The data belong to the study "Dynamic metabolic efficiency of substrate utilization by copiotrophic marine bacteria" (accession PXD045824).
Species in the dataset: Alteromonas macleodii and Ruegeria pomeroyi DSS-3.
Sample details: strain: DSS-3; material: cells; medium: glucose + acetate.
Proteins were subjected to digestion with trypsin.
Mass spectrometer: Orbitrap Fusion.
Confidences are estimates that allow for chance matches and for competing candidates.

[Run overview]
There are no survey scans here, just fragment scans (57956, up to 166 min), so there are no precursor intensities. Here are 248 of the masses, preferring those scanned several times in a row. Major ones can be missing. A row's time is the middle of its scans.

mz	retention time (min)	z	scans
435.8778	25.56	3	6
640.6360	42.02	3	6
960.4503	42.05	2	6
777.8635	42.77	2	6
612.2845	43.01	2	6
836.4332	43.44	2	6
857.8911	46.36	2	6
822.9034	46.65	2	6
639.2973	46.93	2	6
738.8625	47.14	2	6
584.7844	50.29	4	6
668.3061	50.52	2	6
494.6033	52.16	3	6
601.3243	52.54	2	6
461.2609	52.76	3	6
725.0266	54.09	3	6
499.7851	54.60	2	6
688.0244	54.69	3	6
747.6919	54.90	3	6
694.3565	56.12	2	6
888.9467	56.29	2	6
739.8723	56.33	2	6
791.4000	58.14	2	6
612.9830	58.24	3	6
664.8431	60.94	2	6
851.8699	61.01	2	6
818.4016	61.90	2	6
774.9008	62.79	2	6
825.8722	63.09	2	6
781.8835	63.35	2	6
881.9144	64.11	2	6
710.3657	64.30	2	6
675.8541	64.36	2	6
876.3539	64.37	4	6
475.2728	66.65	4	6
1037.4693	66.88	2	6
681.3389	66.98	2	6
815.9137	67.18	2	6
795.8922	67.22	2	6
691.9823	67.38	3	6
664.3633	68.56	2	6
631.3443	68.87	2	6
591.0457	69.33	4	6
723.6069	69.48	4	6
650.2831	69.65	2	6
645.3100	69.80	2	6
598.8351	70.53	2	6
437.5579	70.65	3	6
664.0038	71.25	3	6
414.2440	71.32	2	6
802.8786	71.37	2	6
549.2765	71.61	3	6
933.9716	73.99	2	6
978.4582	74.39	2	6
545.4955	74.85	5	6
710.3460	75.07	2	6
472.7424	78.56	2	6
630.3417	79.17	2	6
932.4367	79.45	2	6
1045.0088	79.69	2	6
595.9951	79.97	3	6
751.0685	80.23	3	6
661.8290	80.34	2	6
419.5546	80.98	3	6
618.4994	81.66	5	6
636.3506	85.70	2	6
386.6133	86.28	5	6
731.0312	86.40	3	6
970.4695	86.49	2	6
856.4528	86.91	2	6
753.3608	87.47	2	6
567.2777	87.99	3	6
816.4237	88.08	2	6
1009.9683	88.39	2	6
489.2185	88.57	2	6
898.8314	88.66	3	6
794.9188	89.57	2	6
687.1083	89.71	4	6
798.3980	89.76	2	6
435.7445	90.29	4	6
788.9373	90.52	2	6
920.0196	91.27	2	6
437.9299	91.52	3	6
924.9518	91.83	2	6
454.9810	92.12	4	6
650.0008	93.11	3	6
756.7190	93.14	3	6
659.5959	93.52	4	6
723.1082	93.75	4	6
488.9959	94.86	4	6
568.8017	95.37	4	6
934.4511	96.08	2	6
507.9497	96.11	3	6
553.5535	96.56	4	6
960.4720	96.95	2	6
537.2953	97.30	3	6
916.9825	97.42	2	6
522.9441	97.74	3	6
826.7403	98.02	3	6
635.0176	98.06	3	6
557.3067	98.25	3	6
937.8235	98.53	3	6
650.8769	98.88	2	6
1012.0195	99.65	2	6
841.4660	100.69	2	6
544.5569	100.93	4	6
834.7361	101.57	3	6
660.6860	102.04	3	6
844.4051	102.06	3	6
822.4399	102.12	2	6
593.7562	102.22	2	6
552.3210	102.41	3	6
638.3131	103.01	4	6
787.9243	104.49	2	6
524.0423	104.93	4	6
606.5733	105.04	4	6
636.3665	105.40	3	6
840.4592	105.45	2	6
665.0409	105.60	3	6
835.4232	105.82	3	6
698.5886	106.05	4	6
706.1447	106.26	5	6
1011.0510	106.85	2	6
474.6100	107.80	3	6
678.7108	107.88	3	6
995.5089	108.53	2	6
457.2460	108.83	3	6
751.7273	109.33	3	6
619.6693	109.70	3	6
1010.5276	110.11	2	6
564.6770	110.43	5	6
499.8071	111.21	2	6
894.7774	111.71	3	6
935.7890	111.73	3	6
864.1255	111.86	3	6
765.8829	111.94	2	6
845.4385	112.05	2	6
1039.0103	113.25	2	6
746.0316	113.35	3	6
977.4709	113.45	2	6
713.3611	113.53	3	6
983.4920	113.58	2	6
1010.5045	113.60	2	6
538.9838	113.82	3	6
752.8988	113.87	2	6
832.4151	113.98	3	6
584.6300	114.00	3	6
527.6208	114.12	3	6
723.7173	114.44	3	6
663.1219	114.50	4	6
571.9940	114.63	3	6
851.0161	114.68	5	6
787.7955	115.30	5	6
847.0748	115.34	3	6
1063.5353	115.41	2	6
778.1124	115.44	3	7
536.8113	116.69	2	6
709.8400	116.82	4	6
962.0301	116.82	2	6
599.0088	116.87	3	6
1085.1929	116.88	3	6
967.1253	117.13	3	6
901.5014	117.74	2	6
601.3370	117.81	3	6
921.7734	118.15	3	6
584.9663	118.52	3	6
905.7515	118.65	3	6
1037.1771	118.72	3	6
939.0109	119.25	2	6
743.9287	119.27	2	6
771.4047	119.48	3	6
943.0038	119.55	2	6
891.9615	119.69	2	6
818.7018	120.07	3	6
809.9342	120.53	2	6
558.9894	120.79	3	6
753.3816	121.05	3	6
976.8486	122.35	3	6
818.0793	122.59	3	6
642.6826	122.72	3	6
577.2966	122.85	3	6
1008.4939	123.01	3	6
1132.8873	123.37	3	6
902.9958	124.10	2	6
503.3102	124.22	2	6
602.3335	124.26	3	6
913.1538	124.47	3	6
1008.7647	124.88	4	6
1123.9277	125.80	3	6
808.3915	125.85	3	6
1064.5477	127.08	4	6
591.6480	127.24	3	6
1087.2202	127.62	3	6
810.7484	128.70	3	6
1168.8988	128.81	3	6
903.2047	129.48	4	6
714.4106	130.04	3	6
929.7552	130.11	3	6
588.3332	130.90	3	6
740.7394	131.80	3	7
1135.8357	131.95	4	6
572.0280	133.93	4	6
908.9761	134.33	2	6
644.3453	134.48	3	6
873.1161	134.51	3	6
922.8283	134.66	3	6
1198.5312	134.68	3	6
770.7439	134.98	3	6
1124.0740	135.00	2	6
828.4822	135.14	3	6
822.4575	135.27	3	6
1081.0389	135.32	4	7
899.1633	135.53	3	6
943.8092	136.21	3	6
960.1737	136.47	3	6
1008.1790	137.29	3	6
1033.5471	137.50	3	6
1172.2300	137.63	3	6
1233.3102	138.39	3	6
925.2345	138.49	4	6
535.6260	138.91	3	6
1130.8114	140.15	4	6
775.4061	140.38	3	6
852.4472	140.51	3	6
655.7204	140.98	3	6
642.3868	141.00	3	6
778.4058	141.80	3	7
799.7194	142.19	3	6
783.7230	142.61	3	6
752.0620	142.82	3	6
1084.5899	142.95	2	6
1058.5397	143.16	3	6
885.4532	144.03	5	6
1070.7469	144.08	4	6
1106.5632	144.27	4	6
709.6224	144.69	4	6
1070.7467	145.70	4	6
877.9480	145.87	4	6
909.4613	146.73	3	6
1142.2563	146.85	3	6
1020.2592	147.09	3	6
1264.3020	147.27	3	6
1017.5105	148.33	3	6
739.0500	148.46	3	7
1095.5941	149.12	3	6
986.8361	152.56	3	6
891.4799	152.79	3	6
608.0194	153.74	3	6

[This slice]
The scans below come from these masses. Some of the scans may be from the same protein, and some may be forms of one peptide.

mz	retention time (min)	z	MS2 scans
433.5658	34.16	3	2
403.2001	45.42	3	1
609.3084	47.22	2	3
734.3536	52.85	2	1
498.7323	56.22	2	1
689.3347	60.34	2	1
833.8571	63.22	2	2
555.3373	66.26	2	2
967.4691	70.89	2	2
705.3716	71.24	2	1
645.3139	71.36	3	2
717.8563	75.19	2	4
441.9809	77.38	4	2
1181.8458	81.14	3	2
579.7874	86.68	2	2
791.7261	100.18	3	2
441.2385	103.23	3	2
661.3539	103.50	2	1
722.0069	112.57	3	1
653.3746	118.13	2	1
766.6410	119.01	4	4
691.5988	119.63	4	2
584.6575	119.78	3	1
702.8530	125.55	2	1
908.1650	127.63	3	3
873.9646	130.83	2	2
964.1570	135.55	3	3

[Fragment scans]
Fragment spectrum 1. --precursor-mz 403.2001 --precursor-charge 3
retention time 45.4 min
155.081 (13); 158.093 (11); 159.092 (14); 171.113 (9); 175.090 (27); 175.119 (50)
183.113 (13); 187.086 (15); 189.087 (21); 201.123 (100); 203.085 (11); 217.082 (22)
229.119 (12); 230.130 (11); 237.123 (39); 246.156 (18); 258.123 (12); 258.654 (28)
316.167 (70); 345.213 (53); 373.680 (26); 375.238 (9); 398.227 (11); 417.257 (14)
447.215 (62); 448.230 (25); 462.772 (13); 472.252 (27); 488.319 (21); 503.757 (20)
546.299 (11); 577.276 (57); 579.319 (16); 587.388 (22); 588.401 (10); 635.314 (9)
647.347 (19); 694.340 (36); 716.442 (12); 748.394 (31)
What it could be:
* AMAWTTEGGKR (99%)
From: Geranylgeranyl diphosphate synthase (ispA, Q5LX41)
Marked peaks:
| m/z | ion |
|---|---|
| 158.093 | y1-NH3 |
| 159.092 | immonium W |
| 175.090 | a2 |
| 175.119 | y1 |
| 203.085 | b2 |
| 417.257 | y4 |
| 546.299 | y5 |
| 647.347 | y6 |
| 748.394 | y7 |

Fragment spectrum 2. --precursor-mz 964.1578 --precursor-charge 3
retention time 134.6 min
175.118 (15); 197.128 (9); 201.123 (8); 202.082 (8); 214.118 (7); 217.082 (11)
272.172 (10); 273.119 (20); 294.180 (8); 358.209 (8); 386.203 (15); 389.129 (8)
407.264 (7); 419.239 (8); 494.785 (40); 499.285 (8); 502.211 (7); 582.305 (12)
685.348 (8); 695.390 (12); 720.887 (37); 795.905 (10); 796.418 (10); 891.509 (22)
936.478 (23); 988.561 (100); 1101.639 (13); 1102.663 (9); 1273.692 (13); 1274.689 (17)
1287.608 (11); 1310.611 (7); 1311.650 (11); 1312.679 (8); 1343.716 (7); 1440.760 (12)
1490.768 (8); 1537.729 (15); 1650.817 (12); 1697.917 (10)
What it could be: no confident match
A peptide near this m/z would explain some peaks: SGGAILGESSDALELSEGDLPPVIYFPR, charge 3, m/z 963.82; its peaks: y1 175.118, b3 202.082, y2 272.172, b4 273.119, b5 386.203, y3 419.239, b6 499.285, y4 582.305, b8 685.348, y5 695.390, y7 891.509, y8 988.561, y9 1101.639, y11 1273.692, b14 1287.608

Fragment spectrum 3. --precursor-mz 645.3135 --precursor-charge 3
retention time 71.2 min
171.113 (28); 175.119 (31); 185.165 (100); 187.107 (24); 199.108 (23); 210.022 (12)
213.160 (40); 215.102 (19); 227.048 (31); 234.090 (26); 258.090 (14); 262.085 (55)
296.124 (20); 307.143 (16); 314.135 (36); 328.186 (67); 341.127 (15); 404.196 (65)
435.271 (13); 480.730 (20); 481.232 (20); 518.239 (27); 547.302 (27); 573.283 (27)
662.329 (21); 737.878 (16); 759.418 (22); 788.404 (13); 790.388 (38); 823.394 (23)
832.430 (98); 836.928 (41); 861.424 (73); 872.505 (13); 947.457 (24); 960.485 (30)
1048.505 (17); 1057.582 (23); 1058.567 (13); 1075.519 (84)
What it could be:
* TC[+57.0215]PTC[+57.0215]SGLGQIIKNPC[+57.0215]K (99%)
From: Chaperone protein DnaJ (dnaJ, Q5LWJ5)
Marked peaks:
| m/z | ion |
|---|---|
| 234.090 | a2 |
| 262.085 | b2 |
| 307.143 | y2 |
| 341.127 | b3-H2O |
| 404.196 | y3 |
| 518.239 | y4 |
| 737.878 | y13^2 |
| 759.418 | y6 |
| 788.404 | y14^2 |
| 836.928 | y15^2 |
| 872.505 | y7 |
| 1057.582 | y9 |
Further peaks fit a co-eluting peptide: GSPTDPNADFLR, charge 2, m/z 645.31; its peaks: y1 175.119, y3 435.271, y7 832.430, y8 947.457, y9 1048.505

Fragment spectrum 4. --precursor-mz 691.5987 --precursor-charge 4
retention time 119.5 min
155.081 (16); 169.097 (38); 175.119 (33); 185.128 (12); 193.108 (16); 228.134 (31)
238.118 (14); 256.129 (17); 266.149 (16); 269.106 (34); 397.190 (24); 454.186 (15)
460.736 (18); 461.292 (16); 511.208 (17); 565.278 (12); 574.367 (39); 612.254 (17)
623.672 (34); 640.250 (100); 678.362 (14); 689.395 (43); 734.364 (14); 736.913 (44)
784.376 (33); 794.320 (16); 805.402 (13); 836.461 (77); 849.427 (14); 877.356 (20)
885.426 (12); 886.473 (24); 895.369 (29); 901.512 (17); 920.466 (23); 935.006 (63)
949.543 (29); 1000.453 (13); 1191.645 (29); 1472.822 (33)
What it could be:
* HMGGAGEPGTPPAMPALGNALFDLTGKR (99%)
From: Isoquinoline 1-oxidoreductase, beta subunit, putative (SPO2827, Q5LPM1)
Marked peaks:
| m/z | ion |
|---|---|
| 155.081 | int. PG |
| 169.097 | int. PA |
| 175.119 | y1 |
| 185.128 | int. AL |
| 238.118 | int. PGT-H2O |
| 256.129 | int. PGT |
| 266.149 | int. PPA |
| 269.106 | b2 |
| 397.190 | int. PPAM |
| 454.186 | b5 |
| 511.208 | b6 |
| 565.278 | int. PPAMPA |
| 574.367 | y5 |
| 612.254 | a7 |
| 623.672 | y18^3 |
| 640.250 | b7 |
| 689.395 | y6 |
| 736.913 | y14^2 |
| 794.320 | b9 |
| 836.461 | y7 |
| 877.356 | b10-H2O |
| 886.473 | y17^2 |
| 895.369 | b10 |
| 935.006 | y18^2 |
| 949.543 | y8 |
| 1191.645 | y11 |
| 1472.822 | y14 |

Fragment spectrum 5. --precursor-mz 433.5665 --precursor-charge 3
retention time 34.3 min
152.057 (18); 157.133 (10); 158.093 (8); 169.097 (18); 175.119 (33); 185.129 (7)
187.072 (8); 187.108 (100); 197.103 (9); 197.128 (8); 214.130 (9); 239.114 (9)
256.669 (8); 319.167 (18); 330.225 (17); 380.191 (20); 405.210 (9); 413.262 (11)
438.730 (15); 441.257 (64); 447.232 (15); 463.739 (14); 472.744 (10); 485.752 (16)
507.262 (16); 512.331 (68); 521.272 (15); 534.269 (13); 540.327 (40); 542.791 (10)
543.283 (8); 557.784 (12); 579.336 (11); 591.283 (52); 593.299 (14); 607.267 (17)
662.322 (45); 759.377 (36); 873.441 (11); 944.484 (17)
What it could be:
* GRVQVPAGSQSGR (90%)
From: Chaperone protein DnaJ (dnaJ, Q5LWJ5)
Marked peaks:
| m/z | ion |
|---|---|
| 158.093 | y1-NH3 |
| 169.097 | int. PA |
| 175.119 | y1 |
| 197.103 | b2-NH3 |
| 197.128 | int. VP |
| 214.130 | b2 |
| 319.167 | y3 |
| 380.191 | y8^2 |
| 413.262 | a4 |
| 441.257 | b4 |
| 447.232 | y4 |
| 512.331 | a5 |
| 534.269 | y5 |
| 540.327 | b5 |
| 543.283 | y11^2 |
| 591.283 | y6 |
| 662.322 | y7 |
| 759.377 | y8 |

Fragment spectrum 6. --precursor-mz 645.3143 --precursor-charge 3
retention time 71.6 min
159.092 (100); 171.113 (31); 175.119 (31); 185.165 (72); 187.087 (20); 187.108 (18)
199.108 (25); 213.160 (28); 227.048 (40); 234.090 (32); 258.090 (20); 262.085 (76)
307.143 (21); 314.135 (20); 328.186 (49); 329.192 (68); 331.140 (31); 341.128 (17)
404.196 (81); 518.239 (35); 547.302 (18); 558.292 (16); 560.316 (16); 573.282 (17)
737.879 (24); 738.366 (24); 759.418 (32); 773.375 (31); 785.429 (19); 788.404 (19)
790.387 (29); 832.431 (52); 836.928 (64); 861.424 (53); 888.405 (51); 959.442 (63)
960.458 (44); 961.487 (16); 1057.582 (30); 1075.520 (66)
Same precursor as scan 3 and at about the same time. The peaks in common include that scan's y2, y3, y4, y6, y9, y13^2, y14^2 and y15^2.
What it could be:
* TC[+57.0215]PTC[+57.0215]SGLGQIIKNPC[+57.0215]K (99%)
From: Chaperone protein DnaJ (dnaJ, Q5LWJ5)
Marked peaks:
| m/z | ion |
|---|---|
| 234.090 | a2 |
| 262.085 | b2 |
| 307.143 | y2 |
| 331.140 | a3 |
| 341.128 | b3-H2O |
| 404.196 | y3 |
| 518.239 | y4 |
| 558.292 | y15^3 |
| 737.879 | y13^2 |
| 759.418 | y6 |
| 788.404 | y14^2 |
| 836.928 | y15^2 |
| 1057.582 | y9 |

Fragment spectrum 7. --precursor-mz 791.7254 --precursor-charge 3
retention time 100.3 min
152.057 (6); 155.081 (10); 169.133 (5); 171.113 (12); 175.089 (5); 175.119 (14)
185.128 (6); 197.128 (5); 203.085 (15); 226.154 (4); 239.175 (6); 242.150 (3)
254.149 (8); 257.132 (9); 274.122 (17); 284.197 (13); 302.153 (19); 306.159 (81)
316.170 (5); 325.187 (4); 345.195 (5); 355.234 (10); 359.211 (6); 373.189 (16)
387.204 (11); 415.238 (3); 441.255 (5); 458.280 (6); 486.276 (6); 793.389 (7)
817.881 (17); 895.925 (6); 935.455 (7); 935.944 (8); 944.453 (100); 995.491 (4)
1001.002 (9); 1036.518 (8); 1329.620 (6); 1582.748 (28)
What it could be:
* VAMALPGVPVQTTWSREEDMR (90%)
From: Isoquinoline 1-oxidoreductase, beta subunit, putative (SPO2827, Q5LPM1)
Marked peaks:
| m/z | ion |
|---|---|
| 155.081 | int. PG |
| 169.133 | int. VP-CO |
| 171.113 | b2 |
| 175.089 | int. AM-CO |
| 175.119 | y1 |
| 185.128 | int. AL |
| 197.128 | int. VP |
| 203.085 | int. AM |
| 254.149 | int. PGV |
| 274.122 | int. AMA |
| 302.153 | b3 |
| 306.159 | y2 |
| 316.170 | int. MAL |
| 325.187 | int. PVQ |
| 345.195 | a4 |
| 373.189 | b4 |
| 387.204 | int. AMAL |
| 458.280 | a5 |
| 486.276 | b5 |
| 817.881 | y13^2 |
| 895.925 | y15^2 |
| 935.455 | y16-H2O^2 |
| 935.944 | y16-NH3^2 |
| 944.453 | y16^2 |
| 1001.002 | y17^2 |
| 1036.518 | y18^2 |

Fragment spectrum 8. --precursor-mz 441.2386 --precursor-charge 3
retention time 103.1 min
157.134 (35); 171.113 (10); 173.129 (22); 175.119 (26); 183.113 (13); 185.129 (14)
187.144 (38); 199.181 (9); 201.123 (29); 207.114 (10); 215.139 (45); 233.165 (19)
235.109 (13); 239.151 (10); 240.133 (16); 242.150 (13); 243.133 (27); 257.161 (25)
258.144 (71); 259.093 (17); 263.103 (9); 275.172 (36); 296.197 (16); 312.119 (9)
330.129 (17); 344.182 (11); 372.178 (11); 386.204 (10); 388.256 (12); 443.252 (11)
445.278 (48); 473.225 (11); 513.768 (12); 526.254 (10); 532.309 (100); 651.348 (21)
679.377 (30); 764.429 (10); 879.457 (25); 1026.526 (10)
What it could be:
* VTLEEAFSGLQK (99%)
From: Chaperone protein DnaJ (dnaJ, Q5LWJ5)
Marked peaks:
| m/z | ion |
|---|---|
| 171.113 | int. GL |
| 173.129 | a2 |
| 183.113 | b2-H2O |
| 187.144 | int. TL-CO |
| 201.123 | b2 |
| 207.114 | int. FS-CO |
| 215.139 | int. TL |
| 235.109 | int. FS |
| 242.150 | int. LQ |
| 243.133 | int. LE |
| 257.161 | y2-H2O |
| 258.144 | y2-NH3 |
| 259.093 | int. EE |
| 275.172 | y2 |
| 296.197 | b3-H2O |
| 312.119 | int. EEA-H2O |
| 330.129 | int. EEA |
| 344.182 | int. TLE |
| 372.178 | int. LEE |
| 386.204 | int. SGLQ |
| 388.256 | y3 |
| 443.252 | b4 |
| 445.278 | y4 |
| 473.225 | int. TLEE |
| 532.309 | y5 |
| 679.377 | y6 |
| 879.457 | y8 |

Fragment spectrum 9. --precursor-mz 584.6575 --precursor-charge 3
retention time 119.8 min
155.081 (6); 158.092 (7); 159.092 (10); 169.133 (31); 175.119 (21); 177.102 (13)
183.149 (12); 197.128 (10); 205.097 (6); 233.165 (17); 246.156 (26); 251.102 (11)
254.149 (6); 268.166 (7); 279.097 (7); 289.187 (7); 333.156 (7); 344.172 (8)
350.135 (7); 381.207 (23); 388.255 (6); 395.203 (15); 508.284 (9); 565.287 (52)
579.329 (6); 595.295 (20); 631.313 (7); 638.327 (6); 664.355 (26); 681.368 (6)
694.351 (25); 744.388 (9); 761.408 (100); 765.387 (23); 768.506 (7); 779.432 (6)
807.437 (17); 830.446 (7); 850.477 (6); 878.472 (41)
What it could be:
* ISGHIADLAIPVGFWR (99%)
From: Isoquinoline 1-oxidoreductase, beta subunit, putative (SPO2827, Q5LPM1)
Marked peaks:
| m/z | ion |
|---|---|
| 158.092 | y1-NH3 |
| 159.092 | immonium W |
| 169.133 | int. PV-CO |
| 175.119 | y1 |
| 177.102 | int. GF-CO |
| 197.128 | int. PV |
| 205.097 | int. GF |
| 254.149 | int. PVG |
| 344.172 | y2-NH3 |
| 381.207 | y6^2 |
| 395.203 | b4 |
| 508.284 | b5 |
| 565.287 | y4 |
| 579.329 | b6 |
| 664.355 | y5 |
| 694.351 | b7 |
| 744.388 | y6-NH3 |
| 761.408 | y6 |
| 807.437 | b8 |
| 850.477 | a9 |
| 878.472 | b9 |

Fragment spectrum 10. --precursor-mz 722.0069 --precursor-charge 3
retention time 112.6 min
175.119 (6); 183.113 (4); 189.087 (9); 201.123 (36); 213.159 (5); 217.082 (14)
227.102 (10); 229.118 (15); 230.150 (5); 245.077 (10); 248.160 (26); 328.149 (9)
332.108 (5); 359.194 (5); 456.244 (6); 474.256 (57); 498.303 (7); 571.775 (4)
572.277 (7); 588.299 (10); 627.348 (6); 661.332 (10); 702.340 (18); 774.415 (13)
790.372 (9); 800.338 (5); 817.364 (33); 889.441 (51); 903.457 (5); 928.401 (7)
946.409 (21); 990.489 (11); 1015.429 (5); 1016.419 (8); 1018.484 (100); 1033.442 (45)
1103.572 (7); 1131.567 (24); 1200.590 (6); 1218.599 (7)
What it could be:
* DLLREFDELSEDNNPETK (99%)
From: Chaperone protein DnaJ (dnaJ, Q5LWJ5)
Marked peaks:
| m/z | ion |
|---|---|
| 189.087 | int. SE-CO |
| 201.123 | a2 |
| 217.082 | int. SE |
| 227.102 | int. PE |
| 229.118 | b2 |
| 230.150 | y2-H2O |
| 245.077 | int. DE |
| 248.160 | y2 |
| 328.149 | int. PET |
| 332.108 | int. SED |
| 359.194 | y3-H2O |
| 456.244 | y4-H2O |
| 474.256 | y4 |
| 498.303 | b4 |
| 588.299 | y5 |
| 627.348 | b5 |
| 702.340 | y6 |
| 774.415 | b6 |
| 800.338 | y7-NH3 |
| 817.364 | y7 |
| 889.441 | b7 |
| 928.401 | y8-H2O |
| 946.409 | y8 |
| 990.489 | a8 |
| 1015.429 | y9-H2O |
| 1016.419 | y9-NH3 |
| 1018.484 | b8 |
| 1033.442 | y9 |
| 1103.572 | a9 |
| 1131.567 | b9 |
| 1200.590 | b10-H2O |
| 1218.599 | b10 |

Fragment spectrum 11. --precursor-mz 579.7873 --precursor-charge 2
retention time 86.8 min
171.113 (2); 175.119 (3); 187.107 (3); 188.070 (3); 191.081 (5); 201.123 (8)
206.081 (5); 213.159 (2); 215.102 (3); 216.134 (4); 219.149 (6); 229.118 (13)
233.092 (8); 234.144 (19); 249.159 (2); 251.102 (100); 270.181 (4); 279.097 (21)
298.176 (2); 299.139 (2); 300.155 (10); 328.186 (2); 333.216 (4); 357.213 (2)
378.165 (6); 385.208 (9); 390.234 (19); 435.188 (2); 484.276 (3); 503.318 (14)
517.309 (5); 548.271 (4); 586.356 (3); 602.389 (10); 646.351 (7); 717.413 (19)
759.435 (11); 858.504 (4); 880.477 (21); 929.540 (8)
What it could be:
* DYYDVLGVSK (99%)
From: Chaperone protein DnaJ (dnaJ, Q5LWJ5)
Marked peaks:
| m/z | ion |
|---|---|
| 171.113 | int. LG |
| 187.107 | int. VS |
| 213.159 | int. VL |
| 215.102 | int. DV |
| 216.134 | y2-H2O |
| 234.144 | y2 |
| 251.102 | a2 |
| 270.181 | int. VLG |
| 279.097 | b2 |
| 328.186 | int. DVL |
| 333.216 | y3 |
| 357.213 | int. LGVS |
| 378.165 | int. YDV |
| 385.208 | int. DVLG |
| 390.234 | y4 |
| 503.318 | y5 |
| 602.389 | y6 |
| 717.413 | y7 |
| 880.477 | y8 |

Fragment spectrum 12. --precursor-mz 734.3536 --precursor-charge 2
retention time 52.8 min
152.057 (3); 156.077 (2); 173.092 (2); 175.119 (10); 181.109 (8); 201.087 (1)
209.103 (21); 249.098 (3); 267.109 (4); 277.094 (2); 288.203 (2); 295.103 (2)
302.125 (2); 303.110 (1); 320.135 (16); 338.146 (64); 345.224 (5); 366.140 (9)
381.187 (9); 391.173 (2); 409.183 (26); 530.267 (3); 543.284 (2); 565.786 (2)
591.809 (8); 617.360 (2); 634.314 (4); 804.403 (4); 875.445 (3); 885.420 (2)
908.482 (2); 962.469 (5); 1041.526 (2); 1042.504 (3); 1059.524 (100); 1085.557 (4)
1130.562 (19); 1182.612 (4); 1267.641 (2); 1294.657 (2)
What it could be:
* AEHAPSAGC[+57.0215]LEAVR (99%)
From: Isoquinoline 1-oxidoreductase, beta subunit, putative (SPO2827, Q5LPM1)
Marked peaks:
| m/z | ion |
|---|---|
| 173.092 | a2 |
| 175.119 | y1 |
| 181.109 | int. HA-CO |
| 201.087 | b2 |
| 209.103 | int. HA |
| 249.098 | int. EH-H2O |
| 267.109 | int. EH |
| 320.135 | b3-H2O |
| 338.146 | b3 |
| 345.224 | y3 |
| 381.187 | a4 |
| 391.173 | b4-H2O |
| 409.183 | b4 |
| 530.267 | y10^2 |
| 565.786 | y11^2 |
| 634.314 | y12^2 |
| 804.403 | y7 |
| 875.445 | y8 |
| 962.469 | y9 |
| 1042.504 | y10-NH3 |
| 1059.524 | y10 |
| 1130.562 | y11 |

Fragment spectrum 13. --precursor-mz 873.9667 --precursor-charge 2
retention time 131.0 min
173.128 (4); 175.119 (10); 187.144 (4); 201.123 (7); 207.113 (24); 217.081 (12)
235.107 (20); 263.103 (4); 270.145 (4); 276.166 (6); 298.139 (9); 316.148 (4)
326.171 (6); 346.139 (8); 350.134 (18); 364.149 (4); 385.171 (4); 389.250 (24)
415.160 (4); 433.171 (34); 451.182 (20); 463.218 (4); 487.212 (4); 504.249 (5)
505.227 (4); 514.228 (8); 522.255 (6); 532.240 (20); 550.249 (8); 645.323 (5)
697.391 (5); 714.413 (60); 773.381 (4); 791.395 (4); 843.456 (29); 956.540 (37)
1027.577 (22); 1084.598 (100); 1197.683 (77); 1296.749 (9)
What it could be:
* SFDTVLGALEPLDITR (99%)
From: Geranylgeranyl diphosphate synthase (ispA, Q5LX41)
Marked peaks:
| m/z | ion |
|---|---|
| 173.128 | int. TV-CO |
| 175.119 | y1 |
| 201.123 | int. TV |
| 207.113 | a2 |
| 217.081 | int. DT |
| 235.107 | b2 |
| 263.103 | int. FD |
| 276.166 | y2 |
| 298.139 | int. DTV-H2O |
| 316.148 | int. DTV |
| 326.171 | int. PLD |
| 346.139 | int. FDT-H2O |
| 350.134 | b3 |
| 364.149 | int. FDT |
| 389.250 | y3 |
| 433.171 | b4-H2O |
| 451.182 | b4 |
| 463.218 | int. FDTV |
| 522.255 | a5 |
| 532.240 | b5-H2O |
| 550.249 | b5 |
| 645.323 | b6-H2O |
| 697.391 | y6-NH3 |
| 714.413 | y6 |
| 773.381 | b8-H2O |
| 791.395 | b8 |
| 843.456 | y7 |
| 956.540 | y8 |
| 1027.577 | y9 |
| 1084.598 | y10 |
| 1197.683 | y11 |
| 1296.749 | y12 |

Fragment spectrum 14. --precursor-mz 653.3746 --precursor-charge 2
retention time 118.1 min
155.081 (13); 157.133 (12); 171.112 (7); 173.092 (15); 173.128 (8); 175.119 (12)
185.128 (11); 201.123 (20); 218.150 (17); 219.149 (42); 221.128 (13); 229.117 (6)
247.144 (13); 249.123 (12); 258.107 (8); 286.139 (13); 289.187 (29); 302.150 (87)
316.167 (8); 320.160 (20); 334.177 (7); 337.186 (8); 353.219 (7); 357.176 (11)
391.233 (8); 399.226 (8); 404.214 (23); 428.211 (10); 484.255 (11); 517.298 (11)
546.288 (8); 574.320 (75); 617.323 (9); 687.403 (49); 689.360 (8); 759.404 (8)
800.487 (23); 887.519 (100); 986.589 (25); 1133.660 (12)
What it could be:
* ATFVSLLGLDAAK (99%)
From: Geranylgeranyl diphosphate synthase (ispA, Q5LX41)
Marked peaks:
| m/z | ion |
|---|---|
| 155.081 | b2-H2O |
| 171.112 | int. LG |
| 173.092 | b2 |
| 201.123 | y2-NH3 |
| 218.150 | y2 |
| 219.149 | int. FV-CO |
| 221.128 | int. TF-CO |
| 229.117 | int. LD |
| 247.144 | int. FV |
| 249.123 | int. TF |
| 258.107 | int. DAA |
| 286.139 | int. GLD |
| 289.187 | y3 |
| 302.150 | b3-H2O |
| 316.167 | int. FVS-H2O |
| 320.160 | b3 |
| 334.177 | int. FVS |
| 357.176 | int. GLDA |
| 399.226 | int. LGLD |
| 404.214 | y4 |
| 517.298 | y5 |
| 574.320 | y6 |
| 687.403 | y7 |
| 800.487 | y8 |
| 887.519 | y9 |
| 986.589 | y10 |
| 1133.660 | y11 |

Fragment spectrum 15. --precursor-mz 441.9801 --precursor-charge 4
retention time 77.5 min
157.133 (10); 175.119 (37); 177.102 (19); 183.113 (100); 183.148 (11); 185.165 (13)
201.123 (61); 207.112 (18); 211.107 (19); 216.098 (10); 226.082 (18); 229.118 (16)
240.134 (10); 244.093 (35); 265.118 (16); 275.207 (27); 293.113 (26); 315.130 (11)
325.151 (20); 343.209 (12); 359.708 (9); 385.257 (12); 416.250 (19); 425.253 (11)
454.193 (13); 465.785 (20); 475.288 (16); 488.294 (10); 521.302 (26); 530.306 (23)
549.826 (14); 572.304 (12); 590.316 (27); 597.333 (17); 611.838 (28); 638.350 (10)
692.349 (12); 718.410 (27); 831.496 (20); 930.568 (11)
What it could be:
* EVNEAYEVLKDAEKK (99%)
From: Chaperone protein DnaJ (dnaJ, Q5LWJ5)
Marked peaks:
| m/z | ion |
|---|---|
| 201.123 | a2 |
| 211.107 | b2-H2O |
| 216.098 | int. NE-CO |
| 226.082 | int. NE-H2O |
| 229.118 | b2 |
| 244.093 | int. NE |
| 265.118 | int. YE-CO |
| 275.207 | y2 |
| 293.113 | int. YE |
| 315.130 | int. NEA |
| 325.151 | b3-H2O |
| 359.708 | y6^2 |
| 416.250 | y7^2 |
| 454.193 | b4-H2O |
| 465.785 | y8^2 |
| 475.288 | y4 |
| 521.302 | y9-H2O^2 |
| 530.306 | y9^2 |
| 572.304 | y5-H2O |
| 590.316 | y5 |
| 611.838 | y10^2 |
| 638.350 | y11-H2O^2 |
| 718.410 | y6 |
| 831.496 | y7 |
| 930.568 | y8 |

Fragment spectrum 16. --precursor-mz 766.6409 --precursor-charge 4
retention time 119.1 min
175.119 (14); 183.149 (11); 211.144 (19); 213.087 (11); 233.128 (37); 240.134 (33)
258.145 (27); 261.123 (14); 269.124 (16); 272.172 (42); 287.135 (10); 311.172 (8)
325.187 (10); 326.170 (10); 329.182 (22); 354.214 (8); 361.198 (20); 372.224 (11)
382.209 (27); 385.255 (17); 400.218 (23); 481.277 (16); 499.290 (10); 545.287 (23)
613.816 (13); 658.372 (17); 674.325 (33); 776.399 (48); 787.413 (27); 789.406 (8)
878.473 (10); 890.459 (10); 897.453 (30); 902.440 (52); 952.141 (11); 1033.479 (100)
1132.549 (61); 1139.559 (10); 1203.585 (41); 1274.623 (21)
What it could be:
* IPYPDLAEDAAKLDPVEAPLRDPSEWR (90%)
From: Isoquinoline 1-oxidoreductase, beta subunit, putative (SPO2827, Q5LPM1)
Marked peaks:
| m/z | ion |
|---|---|
| 175.119 | y1 |
| 183.149 | a2 |
| 211.144 | b2 |
| 326.170 | int. PDL |
| 361.198 | y2 |
| 613.816 | y10^2 |
| 674.325 | y5 |
| 776.399 | y13^2 |
| 890.459 | y15^2 |
| 897.453 | y24^3 |

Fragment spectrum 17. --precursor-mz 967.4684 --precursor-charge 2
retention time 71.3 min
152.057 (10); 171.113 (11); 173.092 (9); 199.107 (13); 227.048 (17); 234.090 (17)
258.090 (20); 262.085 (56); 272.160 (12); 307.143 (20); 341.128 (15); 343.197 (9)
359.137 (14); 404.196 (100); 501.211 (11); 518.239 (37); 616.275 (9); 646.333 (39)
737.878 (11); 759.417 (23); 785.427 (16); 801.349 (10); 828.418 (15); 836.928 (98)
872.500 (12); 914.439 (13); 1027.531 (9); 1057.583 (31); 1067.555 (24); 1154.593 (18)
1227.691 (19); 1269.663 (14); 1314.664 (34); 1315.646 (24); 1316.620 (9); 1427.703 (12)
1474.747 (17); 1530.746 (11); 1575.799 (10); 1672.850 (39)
The same neutral mass as scan 6, in a different charge state and at about the same time. Recurring here: that scan's b2, y2, y3, y4, y6, y9, y13^2 and y15^2.
What it could be:
* TC[+57.0215]PTC[+57.0215]SGLGQIIKNPC[+57.0215]K (99%)
From: Chaperone protein DnaJ (dnaJ, Q5LWJ5)
Marked peaks:
| m/z | ion |
|---|---|
| 171.113 | int. GL |
| 199.107 | int. PT |
| 234.090 | a2 |
| 258.090 | int. C[+57.0215]P |
| 262.085 | b2 |
| 307.143 | y2 |
| 341.128 | b3-H2O |
| 359.137 | b3 |
| 404.196 | y3 |
| 501.211 | y4-NH3 |
| 518.239 | y4 |
| 616.275 | int. PTC[+57.0215]SGL |
| 646.333 | y5 |
| 737.878 | y13^2 |
| 759.417 | y6 |
| 828.418 | y15-NH3^2 |
| 836.928 | y15^2 |
| 872.500 | y7 |
| 1057.583 | y9 |
| 1227.691 | y11 |
| 1474.747 | y13 |
| 1530.746 | b14 |
| 1575.799 | y14 |
| 1672.850 | y15 |
Further peaks fit a co-eluting peptide: TAVAYIC[+57.0215]SPANPQGAVASR, charge 2, m/z 966.98; its peaks: b2 173.092, b3 272.160, b4 343.197, y8 785.427, y11 1067.555, y12 1154.593, y14 1427.703

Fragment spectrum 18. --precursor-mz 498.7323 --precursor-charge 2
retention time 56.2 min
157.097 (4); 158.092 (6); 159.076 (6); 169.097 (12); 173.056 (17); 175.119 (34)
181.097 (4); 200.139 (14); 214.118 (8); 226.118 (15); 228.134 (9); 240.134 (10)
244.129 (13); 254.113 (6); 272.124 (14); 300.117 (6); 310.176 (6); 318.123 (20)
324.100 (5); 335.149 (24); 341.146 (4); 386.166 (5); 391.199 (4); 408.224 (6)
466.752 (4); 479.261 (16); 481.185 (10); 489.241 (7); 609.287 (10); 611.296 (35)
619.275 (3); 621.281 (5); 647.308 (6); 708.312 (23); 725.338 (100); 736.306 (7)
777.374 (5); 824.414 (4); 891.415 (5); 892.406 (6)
What it could be:
* DGVNLYC[+57.0215]R (99%)
From: Chaperone protein DnaJ (dnaJ, Q5LWJ5)
Marked peaks:
| m/z | ion |
|---|---|
| 157.097 | int. GV |
| 158.092 | y1-NH3 |
| 173.056 | b2 |
| 175.119 | y1 |
| 200.139 | int. NL-CO |
| 214.118 | int. VN |
| 228.134 | int. NL |
| 244.129 | a3 |
| 254.113 | b3-H2O |
| 272.124 | b3 |
| 318.123 | y2-NH3 |
| 324.100 | int. YC[+57.0215] |
| 335.149 | y2 |
| 386.166 | b4 |
| 391.199 | int. NLY |
| 481.185 | y3-NH3 |
| 611.296 | y4 |
| 708.312 | y5-NH3 |
| 725.338 | y5 |
| 824.414 | y6 |

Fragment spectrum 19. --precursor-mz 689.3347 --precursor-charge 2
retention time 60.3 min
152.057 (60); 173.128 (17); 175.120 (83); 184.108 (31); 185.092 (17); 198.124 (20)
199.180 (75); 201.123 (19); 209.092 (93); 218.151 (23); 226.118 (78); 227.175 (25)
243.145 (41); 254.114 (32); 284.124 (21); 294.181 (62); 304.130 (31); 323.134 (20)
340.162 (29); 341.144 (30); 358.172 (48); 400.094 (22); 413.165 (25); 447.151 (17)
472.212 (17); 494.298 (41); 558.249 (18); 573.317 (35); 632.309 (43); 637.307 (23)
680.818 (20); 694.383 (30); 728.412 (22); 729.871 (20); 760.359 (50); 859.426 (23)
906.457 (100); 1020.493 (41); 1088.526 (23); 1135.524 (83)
What it could be:
* NKDNPDAESLFK (99%)
From: Chaperone protein DnaJ (dnaJ, Q5LWJ5)
Marked peaks:
| m/z | ion |
|---|---|
| 173.128 | int. SL-CO |
| 201.123 | int. SL |
| 226.118 | b2-NH3 |
| 243.145 | b2 |
| 284.124 | int. PDA |
| 294.181 | y2 |
| 340.162 | b3-H2O |
| 341.144 | b3-NH3 |
| 358.172 | b3 |
| 413.165 | int. PDAE |
| 472.212 | b4 |
| 494.298 | y4 |
| 632.309 | y11^2 |
| 680.818 | precursor-NH3^2 |
| 694.383 | y6 |
| 906.457 | y8 |
| 1020.493 | y9 |
| 1135.524 | y10 |

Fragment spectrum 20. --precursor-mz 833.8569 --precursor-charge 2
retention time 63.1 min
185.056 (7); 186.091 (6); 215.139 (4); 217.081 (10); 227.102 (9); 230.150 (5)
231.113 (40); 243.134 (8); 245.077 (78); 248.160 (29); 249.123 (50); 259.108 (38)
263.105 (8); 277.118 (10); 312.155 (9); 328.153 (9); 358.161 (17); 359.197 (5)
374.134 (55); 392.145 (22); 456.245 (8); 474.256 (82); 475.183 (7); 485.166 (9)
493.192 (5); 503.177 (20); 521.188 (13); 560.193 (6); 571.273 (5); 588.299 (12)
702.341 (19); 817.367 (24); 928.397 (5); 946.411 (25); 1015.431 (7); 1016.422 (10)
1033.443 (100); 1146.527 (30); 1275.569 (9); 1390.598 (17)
Compared with scan 10, this peptide measures about 497.30 Da lighter. The peaks in common include scan 10's y2, y4, y5, y6, y7, y8 and y9. Shifted by that mass: that scan's b6 to 277.118 (b2 here), b7 to 392.145 (b3 here), b8 to 521.188 (b4 here).
What it could be:
* EFDELSEDNNPETK (99%)
From: Chaperone protein DnaJ (dnaJ, Q5LWJ5)
Marked peaks:
| m/z | ion |
|---|---|
| 215.139 | int. EL-CO |
| 217.081 | int. SE |
| 227.102 | int. PE |
| 230.150 | y2-H2O |
| 243.134 | int. EL |
| 245.077 | int. DE |
| 248.160 | y2 |
| 249.123 | a2 |
| 259.108 | b2-H2O |
| 263.105 | int. FD |
| 277.118 | b2 |
| 328.153 | int. PET |
| 358.161 | int. DEL |
| 374.134 | b3-H2O |
| 392.145 | b3 |
| 456.245 | y4-H2O |
| 474.256 | y4 |
| 493.192 | a4 |
| 503.177 | b4-H2O |
| 521.188 | b4 |
| 571.273 | y5-NH3 |
| 588.299 | y5 |
| 702.341 | y6 |
| 817.367 | y7 |
| 928.397 | y8-H2O |
| 946.411 | y8 |
| 1015.431 | y9-H2O |
| 1016.422 | y9-NH3 |
| 1033.443 | y9 |
| 1146.527 | y10 |
| 1275.569 | y11 |
| 1390.598 | y12 |

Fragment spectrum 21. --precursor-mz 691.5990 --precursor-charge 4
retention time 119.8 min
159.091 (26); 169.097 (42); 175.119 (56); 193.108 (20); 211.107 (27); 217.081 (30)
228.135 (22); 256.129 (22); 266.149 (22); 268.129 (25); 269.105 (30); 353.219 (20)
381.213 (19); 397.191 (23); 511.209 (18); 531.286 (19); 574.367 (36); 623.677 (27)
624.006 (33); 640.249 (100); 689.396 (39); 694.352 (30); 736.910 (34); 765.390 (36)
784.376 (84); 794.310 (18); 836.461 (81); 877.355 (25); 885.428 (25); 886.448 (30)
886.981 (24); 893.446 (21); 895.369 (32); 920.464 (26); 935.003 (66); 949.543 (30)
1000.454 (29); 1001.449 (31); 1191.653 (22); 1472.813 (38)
The same precursor as scan 4 and at about the same time. The peaks in common include that scan's y6, y7, y8, y11, y14, y14^2, y18^2 and y18^3.
What it could be:
* HMGGAGEPGTPPAMPALGNALFDLTGKR (90%)
From: Isoquinoline 1-oxidoreductase, beta subunit, putative (SPO2827, Q5LPM1)
Marked peaks:
| m/z | ion |
|---|---|
| 169.097 | int. PA |
| 175.119 | y1 |
| 256.129 | int. PGT |
| 266.149 | int. PPA |
| 269.105 | b2 |
| 397.191 | int. PPAM |
| 511.209 | b6 |
| 574.367 | y5 |
| 623.677 | y18^3 |
| 624.006 | y18^3 M+1 |
| 640.249 | b7 |
| 689.396 | y6 |
| 736.910 | y14^2 |
| 794.310 | b9 |
| 836.461 | y7 |
| 877.355 | b10-H2O |
| 895.369 | b10 |
| 935.003 | y18^2 |
| 949.543 | y8 |
| 1191.653 | y11 |
| 1472.813 | y14 |

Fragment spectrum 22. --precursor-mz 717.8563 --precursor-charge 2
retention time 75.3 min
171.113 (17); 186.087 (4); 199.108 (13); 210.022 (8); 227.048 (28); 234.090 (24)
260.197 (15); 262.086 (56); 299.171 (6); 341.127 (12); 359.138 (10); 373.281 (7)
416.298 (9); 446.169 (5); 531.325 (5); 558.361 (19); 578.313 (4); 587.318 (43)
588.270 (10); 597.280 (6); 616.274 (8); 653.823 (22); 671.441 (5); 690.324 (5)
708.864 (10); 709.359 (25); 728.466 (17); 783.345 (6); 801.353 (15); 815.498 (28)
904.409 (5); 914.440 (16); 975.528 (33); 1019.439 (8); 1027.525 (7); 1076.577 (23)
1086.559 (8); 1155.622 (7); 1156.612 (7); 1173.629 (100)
Against scan 3, the neutral mass is about 499.22 Da lighter. Shared peaks include scan 3's b2. Shifted by that mass, divided by the ion's charge: scan 3's y6 to 260.197 (y2 here), y7 to 373.281 (y3 here), y9 to 558.361 (y5 here), y15^2 to 587.318 (y11^2 here).
What it could be:
* TC[+57.0215]PTC[+57.0215]SGLGQIIK (99%)
From: Chaperone protein DnaJ (dnaJ, Q5LWJ5)
Marked peaks:
| m/z | ion |
|---|---|
| 171.113 | int. GL |
| 186.087 | int. GQ |
| 199.108 | int. PT |
| 234.090 | a2 |
| 260.197 | y2 |
| 262.086 | b2 |
| 299.171 | int. LGQ |
| 341.127 | b3-H2O |
| 359.138 | b3 |
| 373.281 | y3 |
| 446.169 | int. PTC[+57.0215]S |
| 558.361 | y5 |
| 578.313 | y11-H2O^2 |
| 587.318 | y11^2 |
| 616.274 | int. PTC[+57.0215]SGL |
| 671.441 | y6 |
| 728.466 | y7 |
| 815.498 | y8 |
| 975.528 | y9 |
| 1076.577 | y10 |
| 1155.622 | y11-H2O |
| 1156.612 | y11-NH3 |
| 1173.629 | y11 |

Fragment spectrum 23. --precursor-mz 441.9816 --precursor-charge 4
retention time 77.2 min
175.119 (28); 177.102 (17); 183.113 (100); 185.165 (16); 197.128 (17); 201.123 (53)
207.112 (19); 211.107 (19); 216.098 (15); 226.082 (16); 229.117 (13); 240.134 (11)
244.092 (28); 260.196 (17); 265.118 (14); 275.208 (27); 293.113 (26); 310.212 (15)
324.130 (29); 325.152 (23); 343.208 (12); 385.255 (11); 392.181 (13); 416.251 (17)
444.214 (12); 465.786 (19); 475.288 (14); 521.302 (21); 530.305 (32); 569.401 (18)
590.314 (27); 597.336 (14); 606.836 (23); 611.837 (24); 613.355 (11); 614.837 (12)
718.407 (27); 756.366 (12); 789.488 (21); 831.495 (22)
Same precursor as scan 15 and at about the same time. Recurring here: scan 15's y4, y5, y6, y7, y7^2, y8^2, y9^2 and y10^2.
What it could be:
* EVNEAYEVLKDAEKK (99%)
From: Chaperone protein DnaJ (dnaJ, Q5LWJ5)
Marked peaks:
| m/z | ion |
|---|---|
| 201.123 | a2 |
| 211.107 | b2-H2O |
| 229.117 | b2 |
| 275.208 | y2 |
| 325.152 | b3-H2O |
| 392.181 | int. YEV |
| 416.251 | y7^2 |
| 465.786 | y8^2 |
| 475.288 | y4 |
| 521.302 | y9-H2O^2 |
| 530.305 | y9^2 |
| 590.314 | y5 |
| 611.837 | y10^2 |
| 718.407 | y6 |
| 831.495 | y7 |

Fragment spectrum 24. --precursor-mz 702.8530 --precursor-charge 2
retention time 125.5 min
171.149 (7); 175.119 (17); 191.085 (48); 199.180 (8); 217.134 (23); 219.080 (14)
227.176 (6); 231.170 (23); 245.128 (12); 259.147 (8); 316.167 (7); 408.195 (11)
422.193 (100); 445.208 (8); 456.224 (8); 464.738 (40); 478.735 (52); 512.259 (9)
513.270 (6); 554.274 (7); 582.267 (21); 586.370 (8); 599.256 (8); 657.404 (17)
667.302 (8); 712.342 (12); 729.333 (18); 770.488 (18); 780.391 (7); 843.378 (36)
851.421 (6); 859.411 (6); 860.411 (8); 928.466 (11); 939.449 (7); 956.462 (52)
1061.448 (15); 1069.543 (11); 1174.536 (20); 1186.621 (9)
What it could be:
* SMPFAEHFNLLV (90%)
From: Isoquinoline 1-oxidoreductase, beta subunit, putative (SPO2827, Q5LPM1)
Marked peaks:
| m/z | ion |
|---|---|
| 191.085 | a2 |
| 219.080 | b2 |
| 231.170 | y2 |
| 1061.448 | b9 |
| 1174.536 | b10 |
| 1186.621 | y10 |

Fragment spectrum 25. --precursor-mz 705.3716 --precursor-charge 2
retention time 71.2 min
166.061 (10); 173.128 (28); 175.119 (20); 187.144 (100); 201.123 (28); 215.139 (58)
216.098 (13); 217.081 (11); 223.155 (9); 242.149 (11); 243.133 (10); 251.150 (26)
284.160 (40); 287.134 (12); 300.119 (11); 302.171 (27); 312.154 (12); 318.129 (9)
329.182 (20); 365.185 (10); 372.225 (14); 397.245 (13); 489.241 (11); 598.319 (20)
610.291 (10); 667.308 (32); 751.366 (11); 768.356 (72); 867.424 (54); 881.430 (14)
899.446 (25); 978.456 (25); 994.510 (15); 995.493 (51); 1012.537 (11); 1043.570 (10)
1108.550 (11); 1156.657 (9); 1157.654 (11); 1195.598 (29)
What it could be:
* TLSLQVTGGSTSMK (99%)
From: Isoquinoline 1-oxidoreductase, beta subunit, putative (SPO2827, Q5LPM1)
Marked peaks:
| m/z | ion |
|---|---|
| 173.128 | int. LS-CO |
| 187.144 | a2 |
| 201.123 | int. LS |
| 215.139 | b2 |
| 216.098 | int. TGG |
| 242.149 | int. LQ |
| 284.160 | b3-H2O |
| 302.171 | b3 |
| 329.182 | int. SLQ |
| 365.185 | y3 |
| 397.245 | b4-H2O |
| 489.241 | y10-H2O^2 |
| 610.291 | y6 |
| 667.308 | y7 |
| 768.356 | y8 |
| 867.424 | y9 |
| 978.456 | y10-NH3 |
| 1195.598 | y12 |

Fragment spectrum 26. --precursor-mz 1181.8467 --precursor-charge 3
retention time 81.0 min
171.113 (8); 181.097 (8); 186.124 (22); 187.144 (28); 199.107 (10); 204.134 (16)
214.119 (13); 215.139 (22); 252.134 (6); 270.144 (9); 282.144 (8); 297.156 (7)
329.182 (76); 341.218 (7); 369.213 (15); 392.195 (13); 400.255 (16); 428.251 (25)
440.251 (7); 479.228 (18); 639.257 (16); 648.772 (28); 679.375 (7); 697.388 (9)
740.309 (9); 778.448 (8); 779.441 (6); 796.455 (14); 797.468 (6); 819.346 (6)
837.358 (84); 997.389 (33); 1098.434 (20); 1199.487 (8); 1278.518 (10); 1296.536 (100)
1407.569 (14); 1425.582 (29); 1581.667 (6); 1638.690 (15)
What it could be:
* TINVPTAVAC[+57.0215]SSC[+57.0215]EGTGAEGGVEPTTC[+57.0215]PTC[+57.0215]SGMGK (99%)
From: Chaperone protein DnaJ (dnaJ, Q5LWJ5)
Marked peaks:
| m/z | ion |
|---|---|
| 171.113 | int. AV |
| 181.097 | int. PT-H2O |
| 186.124 | y2-H2O |
| 187.144 | a2 |
| 199.107 | int. PT |
| 204.134 | y2 |
| 214.119 | int. NV |
| 215.139 | b2 |
| 252.134 | int. PTA-H2O |
| 270.144 | int. PTA |
| 329.182 | b3 |
| 369.213 | int. VPTA |
| 392.195 | y4 |
| 400.255 | a4 |
| 428.251 | b4 |
| 440.251 | int. PTAVA |
| 479.228 | y5 |
| 639.257 | y6 |
| 648.772 | y12^2 |
| 679.375 | b7-H2O |
| 697.388 | b7 |
| 740.309 | y7 |
| 778.448 | b8-H2O |
| 796.455 | b8 |
| 819.346 | y8-H2O |
| 837.358 | y8 |
| 997.389 | y9 |
| 1098.434 | y10 |
| 1199.487 | y11 |
| 1278.518 | y12-H2O |
| 1296.536 | y12 |
| 1407.569 | y13-H2O |
| 1425.582 | y13 |
| 1581.667 | y15 |
| 1638.690 | y16 |

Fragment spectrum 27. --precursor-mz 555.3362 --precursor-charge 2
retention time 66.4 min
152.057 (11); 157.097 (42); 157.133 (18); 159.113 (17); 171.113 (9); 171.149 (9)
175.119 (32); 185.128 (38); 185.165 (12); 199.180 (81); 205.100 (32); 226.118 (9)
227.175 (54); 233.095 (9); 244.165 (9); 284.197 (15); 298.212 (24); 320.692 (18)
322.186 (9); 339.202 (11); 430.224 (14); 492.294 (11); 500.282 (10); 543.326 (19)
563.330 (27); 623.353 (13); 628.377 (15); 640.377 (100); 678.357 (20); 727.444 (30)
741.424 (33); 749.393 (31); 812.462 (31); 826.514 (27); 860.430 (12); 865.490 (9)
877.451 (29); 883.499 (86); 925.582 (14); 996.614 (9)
What it could be:
* LLAATPPIGTR (99%)
From: Integrins alpha chain (SPO1347, Q5LTR6)
Marked peaks:
| m/z | ion |
|---|---|
| 171.113 | int. IG |
| 175.119 | y1 |
| 199.180 | a2 |
| 227.175 | b2 |
| 298.212 | b3 |
| 320.692 | y6^2 |
| 543.326 | y5 |
| 623.353 | y6-NH3 |
| 640.377 | y6 |
| 741.424 | y7 |
| 812.462 | y8 |
| 865.490 | y9-H2O |
| 883.499 | y9 |
Further peaks fit a co-eluting peptide: LAVVVDRLPK, charge 2, m/z 555.36; its peaks: b2 185.128, y2 244.165, b3 284.197, y5 628.377, y6 727.444, y7 826.514, y8 925.582, y9 996.614

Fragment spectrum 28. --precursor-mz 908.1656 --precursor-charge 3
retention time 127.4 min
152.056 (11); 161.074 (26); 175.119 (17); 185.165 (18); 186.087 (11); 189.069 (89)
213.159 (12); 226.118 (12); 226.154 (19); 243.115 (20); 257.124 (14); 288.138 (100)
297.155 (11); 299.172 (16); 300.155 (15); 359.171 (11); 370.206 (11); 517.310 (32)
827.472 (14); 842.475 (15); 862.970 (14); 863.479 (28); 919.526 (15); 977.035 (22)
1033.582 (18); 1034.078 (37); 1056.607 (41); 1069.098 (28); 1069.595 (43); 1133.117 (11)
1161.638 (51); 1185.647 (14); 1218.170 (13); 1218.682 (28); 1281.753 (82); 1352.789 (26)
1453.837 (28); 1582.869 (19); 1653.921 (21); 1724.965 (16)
What it could be:
* GMVLGQALDIAAETAPKPLTLDQITR (99%)
From: Geranylgeranyl diphosphate synthase (ispA, Q5LX41)
Marked peaks:
| m/z | ion |
|---|---|
| 161.074 | a2 |
| 175.119 | y1 |
| 185.165 | int. VL-CO |
| 186.087 | int. GQ |
| 189.069 | b2 |
| 213.159 | int. VL |
| 226.154 | int. PK |
| 257.124 | int. GQA |
| 288.138 | b3 |
| 299.172 | int. LGQ |
| 300.155 | int. ALD |
| 370.206 | int. LGQA |
| 517.310 | y4 |
| 827.472 | y15^2 |
| 919.526 | y17^2 |
| 977.035 | y18^2 |
| 1033.582 | y19^2 |
| 1034.078 | y19^2 M+1 |
| 1056.607 | y9 |
| 1069.098 | y20^2 |
| 1069.595 | y20^2 M+1 |
| 1133.117 | y21^2 |
| 1161.638 | y22^2 |
| 1218.170 | y23^2 |
| 1281.753 | y11 |
| 1352.789 | y12 |
| 1453.837 | y13 |
| 1582.869 | y14 |
| 1653.921 | y15 |
| 1724.965 | y16 |

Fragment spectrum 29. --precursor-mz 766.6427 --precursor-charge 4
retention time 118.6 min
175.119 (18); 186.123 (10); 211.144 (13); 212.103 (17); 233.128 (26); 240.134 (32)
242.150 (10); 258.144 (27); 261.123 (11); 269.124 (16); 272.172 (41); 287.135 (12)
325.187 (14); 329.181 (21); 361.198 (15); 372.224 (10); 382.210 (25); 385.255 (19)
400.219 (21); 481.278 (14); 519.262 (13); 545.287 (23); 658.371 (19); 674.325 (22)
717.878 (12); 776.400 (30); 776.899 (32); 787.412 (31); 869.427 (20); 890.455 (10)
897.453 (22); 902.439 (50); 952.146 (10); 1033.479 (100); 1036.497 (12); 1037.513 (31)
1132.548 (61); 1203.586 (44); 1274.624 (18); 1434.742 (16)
Same precursor as scan 16. Recurring here: that scan's b2, y1, y2, y5, y13^2, y15^2 and y24^3.
What it could be:
* IPYPDLAEDAAKLDPVEAPLRDPSEWR (90%)
From: Isoquinoline 1-oxidoreductase, beta subunit, putative (SPO2827, Q5LPM1)
Marked peaks:
| m/z | ion |
|---|---|
| 175.119 | y1 |
| 211.144 | b2 |
| 361.198 | y2 |
| 674.325 | y5 |
| 776.400 | y13^2 |
| 776.899 | y13^2 M+1 |
| 890.455 | y15^2 |
| 897.453 | y24^3 |

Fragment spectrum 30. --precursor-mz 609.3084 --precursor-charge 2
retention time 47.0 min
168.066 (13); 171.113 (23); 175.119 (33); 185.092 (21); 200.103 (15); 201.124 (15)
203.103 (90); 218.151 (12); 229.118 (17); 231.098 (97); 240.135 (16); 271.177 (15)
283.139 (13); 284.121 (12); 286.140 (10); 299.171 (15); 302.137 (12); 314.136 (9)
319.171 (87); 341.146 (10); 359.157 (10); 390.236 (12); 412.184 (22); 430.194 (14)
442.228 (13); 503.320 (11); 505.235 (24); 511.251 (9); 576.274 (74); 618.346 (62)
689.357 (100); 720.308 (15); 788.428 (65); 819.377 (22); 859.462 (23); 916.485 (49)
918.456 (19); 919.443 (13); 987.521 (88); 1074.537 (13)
What it could be:
* TEAGAVIAADGSR (99%)
From: Isoquinoline 1-oxidoreductase, beta subunit, putative (SPO2827, Q5LPM1)
Marked peaks:
| m/z | ion |
|---|---|
| 171.113 | int. AV |
| 175.119 | y1 |
| 200.103 | int. AGA |
| 203.103 | a2 |
| 231.098 | b2 |
| 284.121 | b3-H2O |
| 299.171 | int. AGAV |
| 302.137 | b3 |
| 319.171 | y3 |
| 341.146 | b4-H2O |
| 359.157 | b4 |
| 412.184 | b5-H2O |
| 430.194 | b5 |
| 505.235 | y5 |
| 511.251 | b6-H2O |
| 576.274 | y6 |
| 689.357 | y7 |
| 788.428 | y8 |
| 859.462 | y9 |
| 916.485 | y10 |
| 987.521 | y11 |

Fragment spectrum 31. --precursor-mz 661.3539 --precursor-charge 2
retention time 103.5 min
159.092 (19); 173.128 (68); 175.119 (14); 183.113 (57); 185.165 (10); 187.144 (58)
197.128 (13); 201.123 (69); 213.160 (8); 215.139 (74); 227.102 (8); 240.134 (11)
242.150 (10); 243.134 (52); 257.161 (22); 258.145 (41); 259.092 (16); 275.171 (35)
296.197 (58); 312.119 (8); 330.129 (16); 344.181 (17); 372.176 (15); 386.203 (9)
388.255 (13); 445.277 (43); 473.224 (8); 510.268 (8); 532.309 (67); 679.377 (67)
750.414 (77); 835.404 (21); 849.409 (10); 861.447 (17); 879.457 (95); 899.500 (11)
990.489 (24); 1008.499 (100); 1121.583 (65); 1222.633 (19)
The same neutral mass as scan 8, in a different charge state and at about the same time. Shared peaks include scan 8's b2, y2, y3, y4, y5, y6 and y8.
What it could be:
* VTLEEAFSGLQK (99%)
From: Chaperone protein DnaJ (dnaJ, Q5LWJ5)
Marked peaks:
| m/z | ion |
|---|---|
| 173.128 | a2 |
| 183.113 | b2-H2O |
| 187.144 | int. TL-CO |
| 197.128 | int. TL-H2O |
| 201.123 | b2 |
| 215.139 | int. TL |
| 242.150 | int. LQ |
| 243.134 | int. LE |
| 257.161 | y2-H2O |
| 258.145 | y2-NH3 |
| 259.092 | int. EE |
| 275.171 | y2 |
| 296.197 | b3-H2O |
| 312.119 | int. EEA-H2O |
| 330.129 | int. EEA |
| 344.181 | int. TLE |
| 372.176 | int. LEE |
| 386.203 | int. SGLQ |
| 388.255 | y3 |
| 445.277 | y4 |
| 473.224 | int. TLEE |
| 532.309 | y5 |
| 679.377 | y6 |
| 750.414 | y7 |
| 861.447 | y8-H2O |
| 879.457 | y8 |
| 990.489 | y9-H2O |
| 1008.499 | y9 |
| 1121.583 | y10 |
| 1222.633 | y11 |

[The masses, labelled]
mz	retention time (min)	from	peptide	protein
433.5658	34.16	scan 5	GRVQVPAGSQSGR	dnaJ
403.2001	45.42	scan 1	AMAWTTEGGKR	ispA
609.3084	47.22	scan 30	TEAGAVIAADGSR	Isoquinoline 1-oxidoreductase, beta subunit, putative (Q5LPM1)
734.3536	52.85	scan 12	AEHAPSAGC[+57.0215]LEAVR	Isoquinoline 1-oxidoreductase, beta subunit, putative (Q5LPM1)
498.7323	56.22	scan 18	DGVNLYC[+57.0215]R	dnaJ
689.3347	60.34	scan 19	NKDNPDAESLFK	dnaJ
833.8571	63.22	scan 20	EFDELSEDNNPETK	dnaJ
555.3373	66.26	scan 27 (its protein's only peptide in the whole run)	LLAATPPIGTR	Integrins alpha chain (Q5LTR6) (rests on one peptide)
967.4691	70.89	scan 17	TC[+57.0215]PTC[+57.0215]SGLGQIIKNPC[+57.0215]K	dnaJ
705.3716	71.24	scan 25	TLSLQVTGGSTSMK	Isoquinoline 1-oxidoreductase, beta subunit, putative (Q5LPM1)
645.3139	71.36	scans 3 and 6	TC[+57.0215]PTC[+57.0215]SGLGQIIKNPC[+57.0215]K	dnaJ
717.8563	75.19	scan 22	TC[+57.0215]PTC[+57.0215]SGLGQIIK	dnaJ
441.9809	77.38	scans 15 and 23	EVNEAYEVLKDAEKK	dnaJ
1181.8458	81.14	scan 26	TINVPTAVAC[+57.0215]SSC[+57.0215]EGTGAEGGVEPTTC[+57.0215]PTC[+57.0215]SGMGK	dnaJ
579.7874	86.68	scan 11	DYYDVLGVSK	dnaJ
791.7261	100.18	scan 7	VAMALPGVPVQTTWSREEDMR	Isoquinoline 1-oxidoreductase, beta subunit, putative (Q5LPM1)
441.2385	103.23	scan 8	VTLEEAFSGLQK	dnaJ
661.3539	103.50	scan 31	VTLEEAFSGLQK	dnaJ
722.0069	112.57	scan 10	DLLREFDELSEDNNPETK	dnaJ
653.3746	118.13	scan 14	ATFVSLLGLDAAK	ispA
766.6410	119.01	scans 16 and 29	IPYPDLAEDAAKLDPVEAPLRDPSEWR	Isoquinoline 1-oxidoreductase, beta subunit, putative (Q5LPM1)
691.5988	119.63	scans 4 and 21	HMGGAGEPGTPPAMPALGNALFDLTGKR	Isoquinoline 1-oxidoreductase, beta subunit, putative (Q5LPM1)
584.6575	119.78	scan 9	ISGHIADLAIPVGFWR	Isoquinoline 1-oxidoreductase, beta subunit, putative (Q5LPM1)
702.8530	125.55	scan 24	SMPFAEHFNLLV	Isoquinoline 1-oxidoreductase, beta subunit, putative (Q5LPM1)
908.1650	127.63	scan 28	GMVLGQALDIAAETAPKPLTLDQITR	ispA
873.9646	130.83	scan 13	SFDTVLGALEPLDITR	ispA
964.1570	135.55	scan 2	unlabelled	-

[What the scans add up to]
- Scans 1, 13, 14 and 28: 4 peptides of Geranylgeranyl diphosphate synthase (ispA, Q5LX41). These scans cover residues 16-42, 147-172 and 240-252 of its 288 residues.
- Scans 3, 5, 6, 8, 10, 11, 15, 17, 18, 19, 20, 22, 23, 26 and 31: 11 peptides of Chaperone protein DnaJ (dnaJ, Q5LWJ5). These scans cover residues 5-14, 37-63, 132-178, 191-207, 268-275, 299-311 and 349-366 of its 381 residues.
- Scans 4, 7, 9, 12, 16, 21, 24, 25, 29 and 30: 8 peptides of Isoquinoline 1-oxidoreductase, beta subunit, putative (SPO2827, Q5LPM1). These scans cover residues 135-148, 182-221, 436-456, 525-540, 576-589, 705-732 and 735-746 of its 746 residues.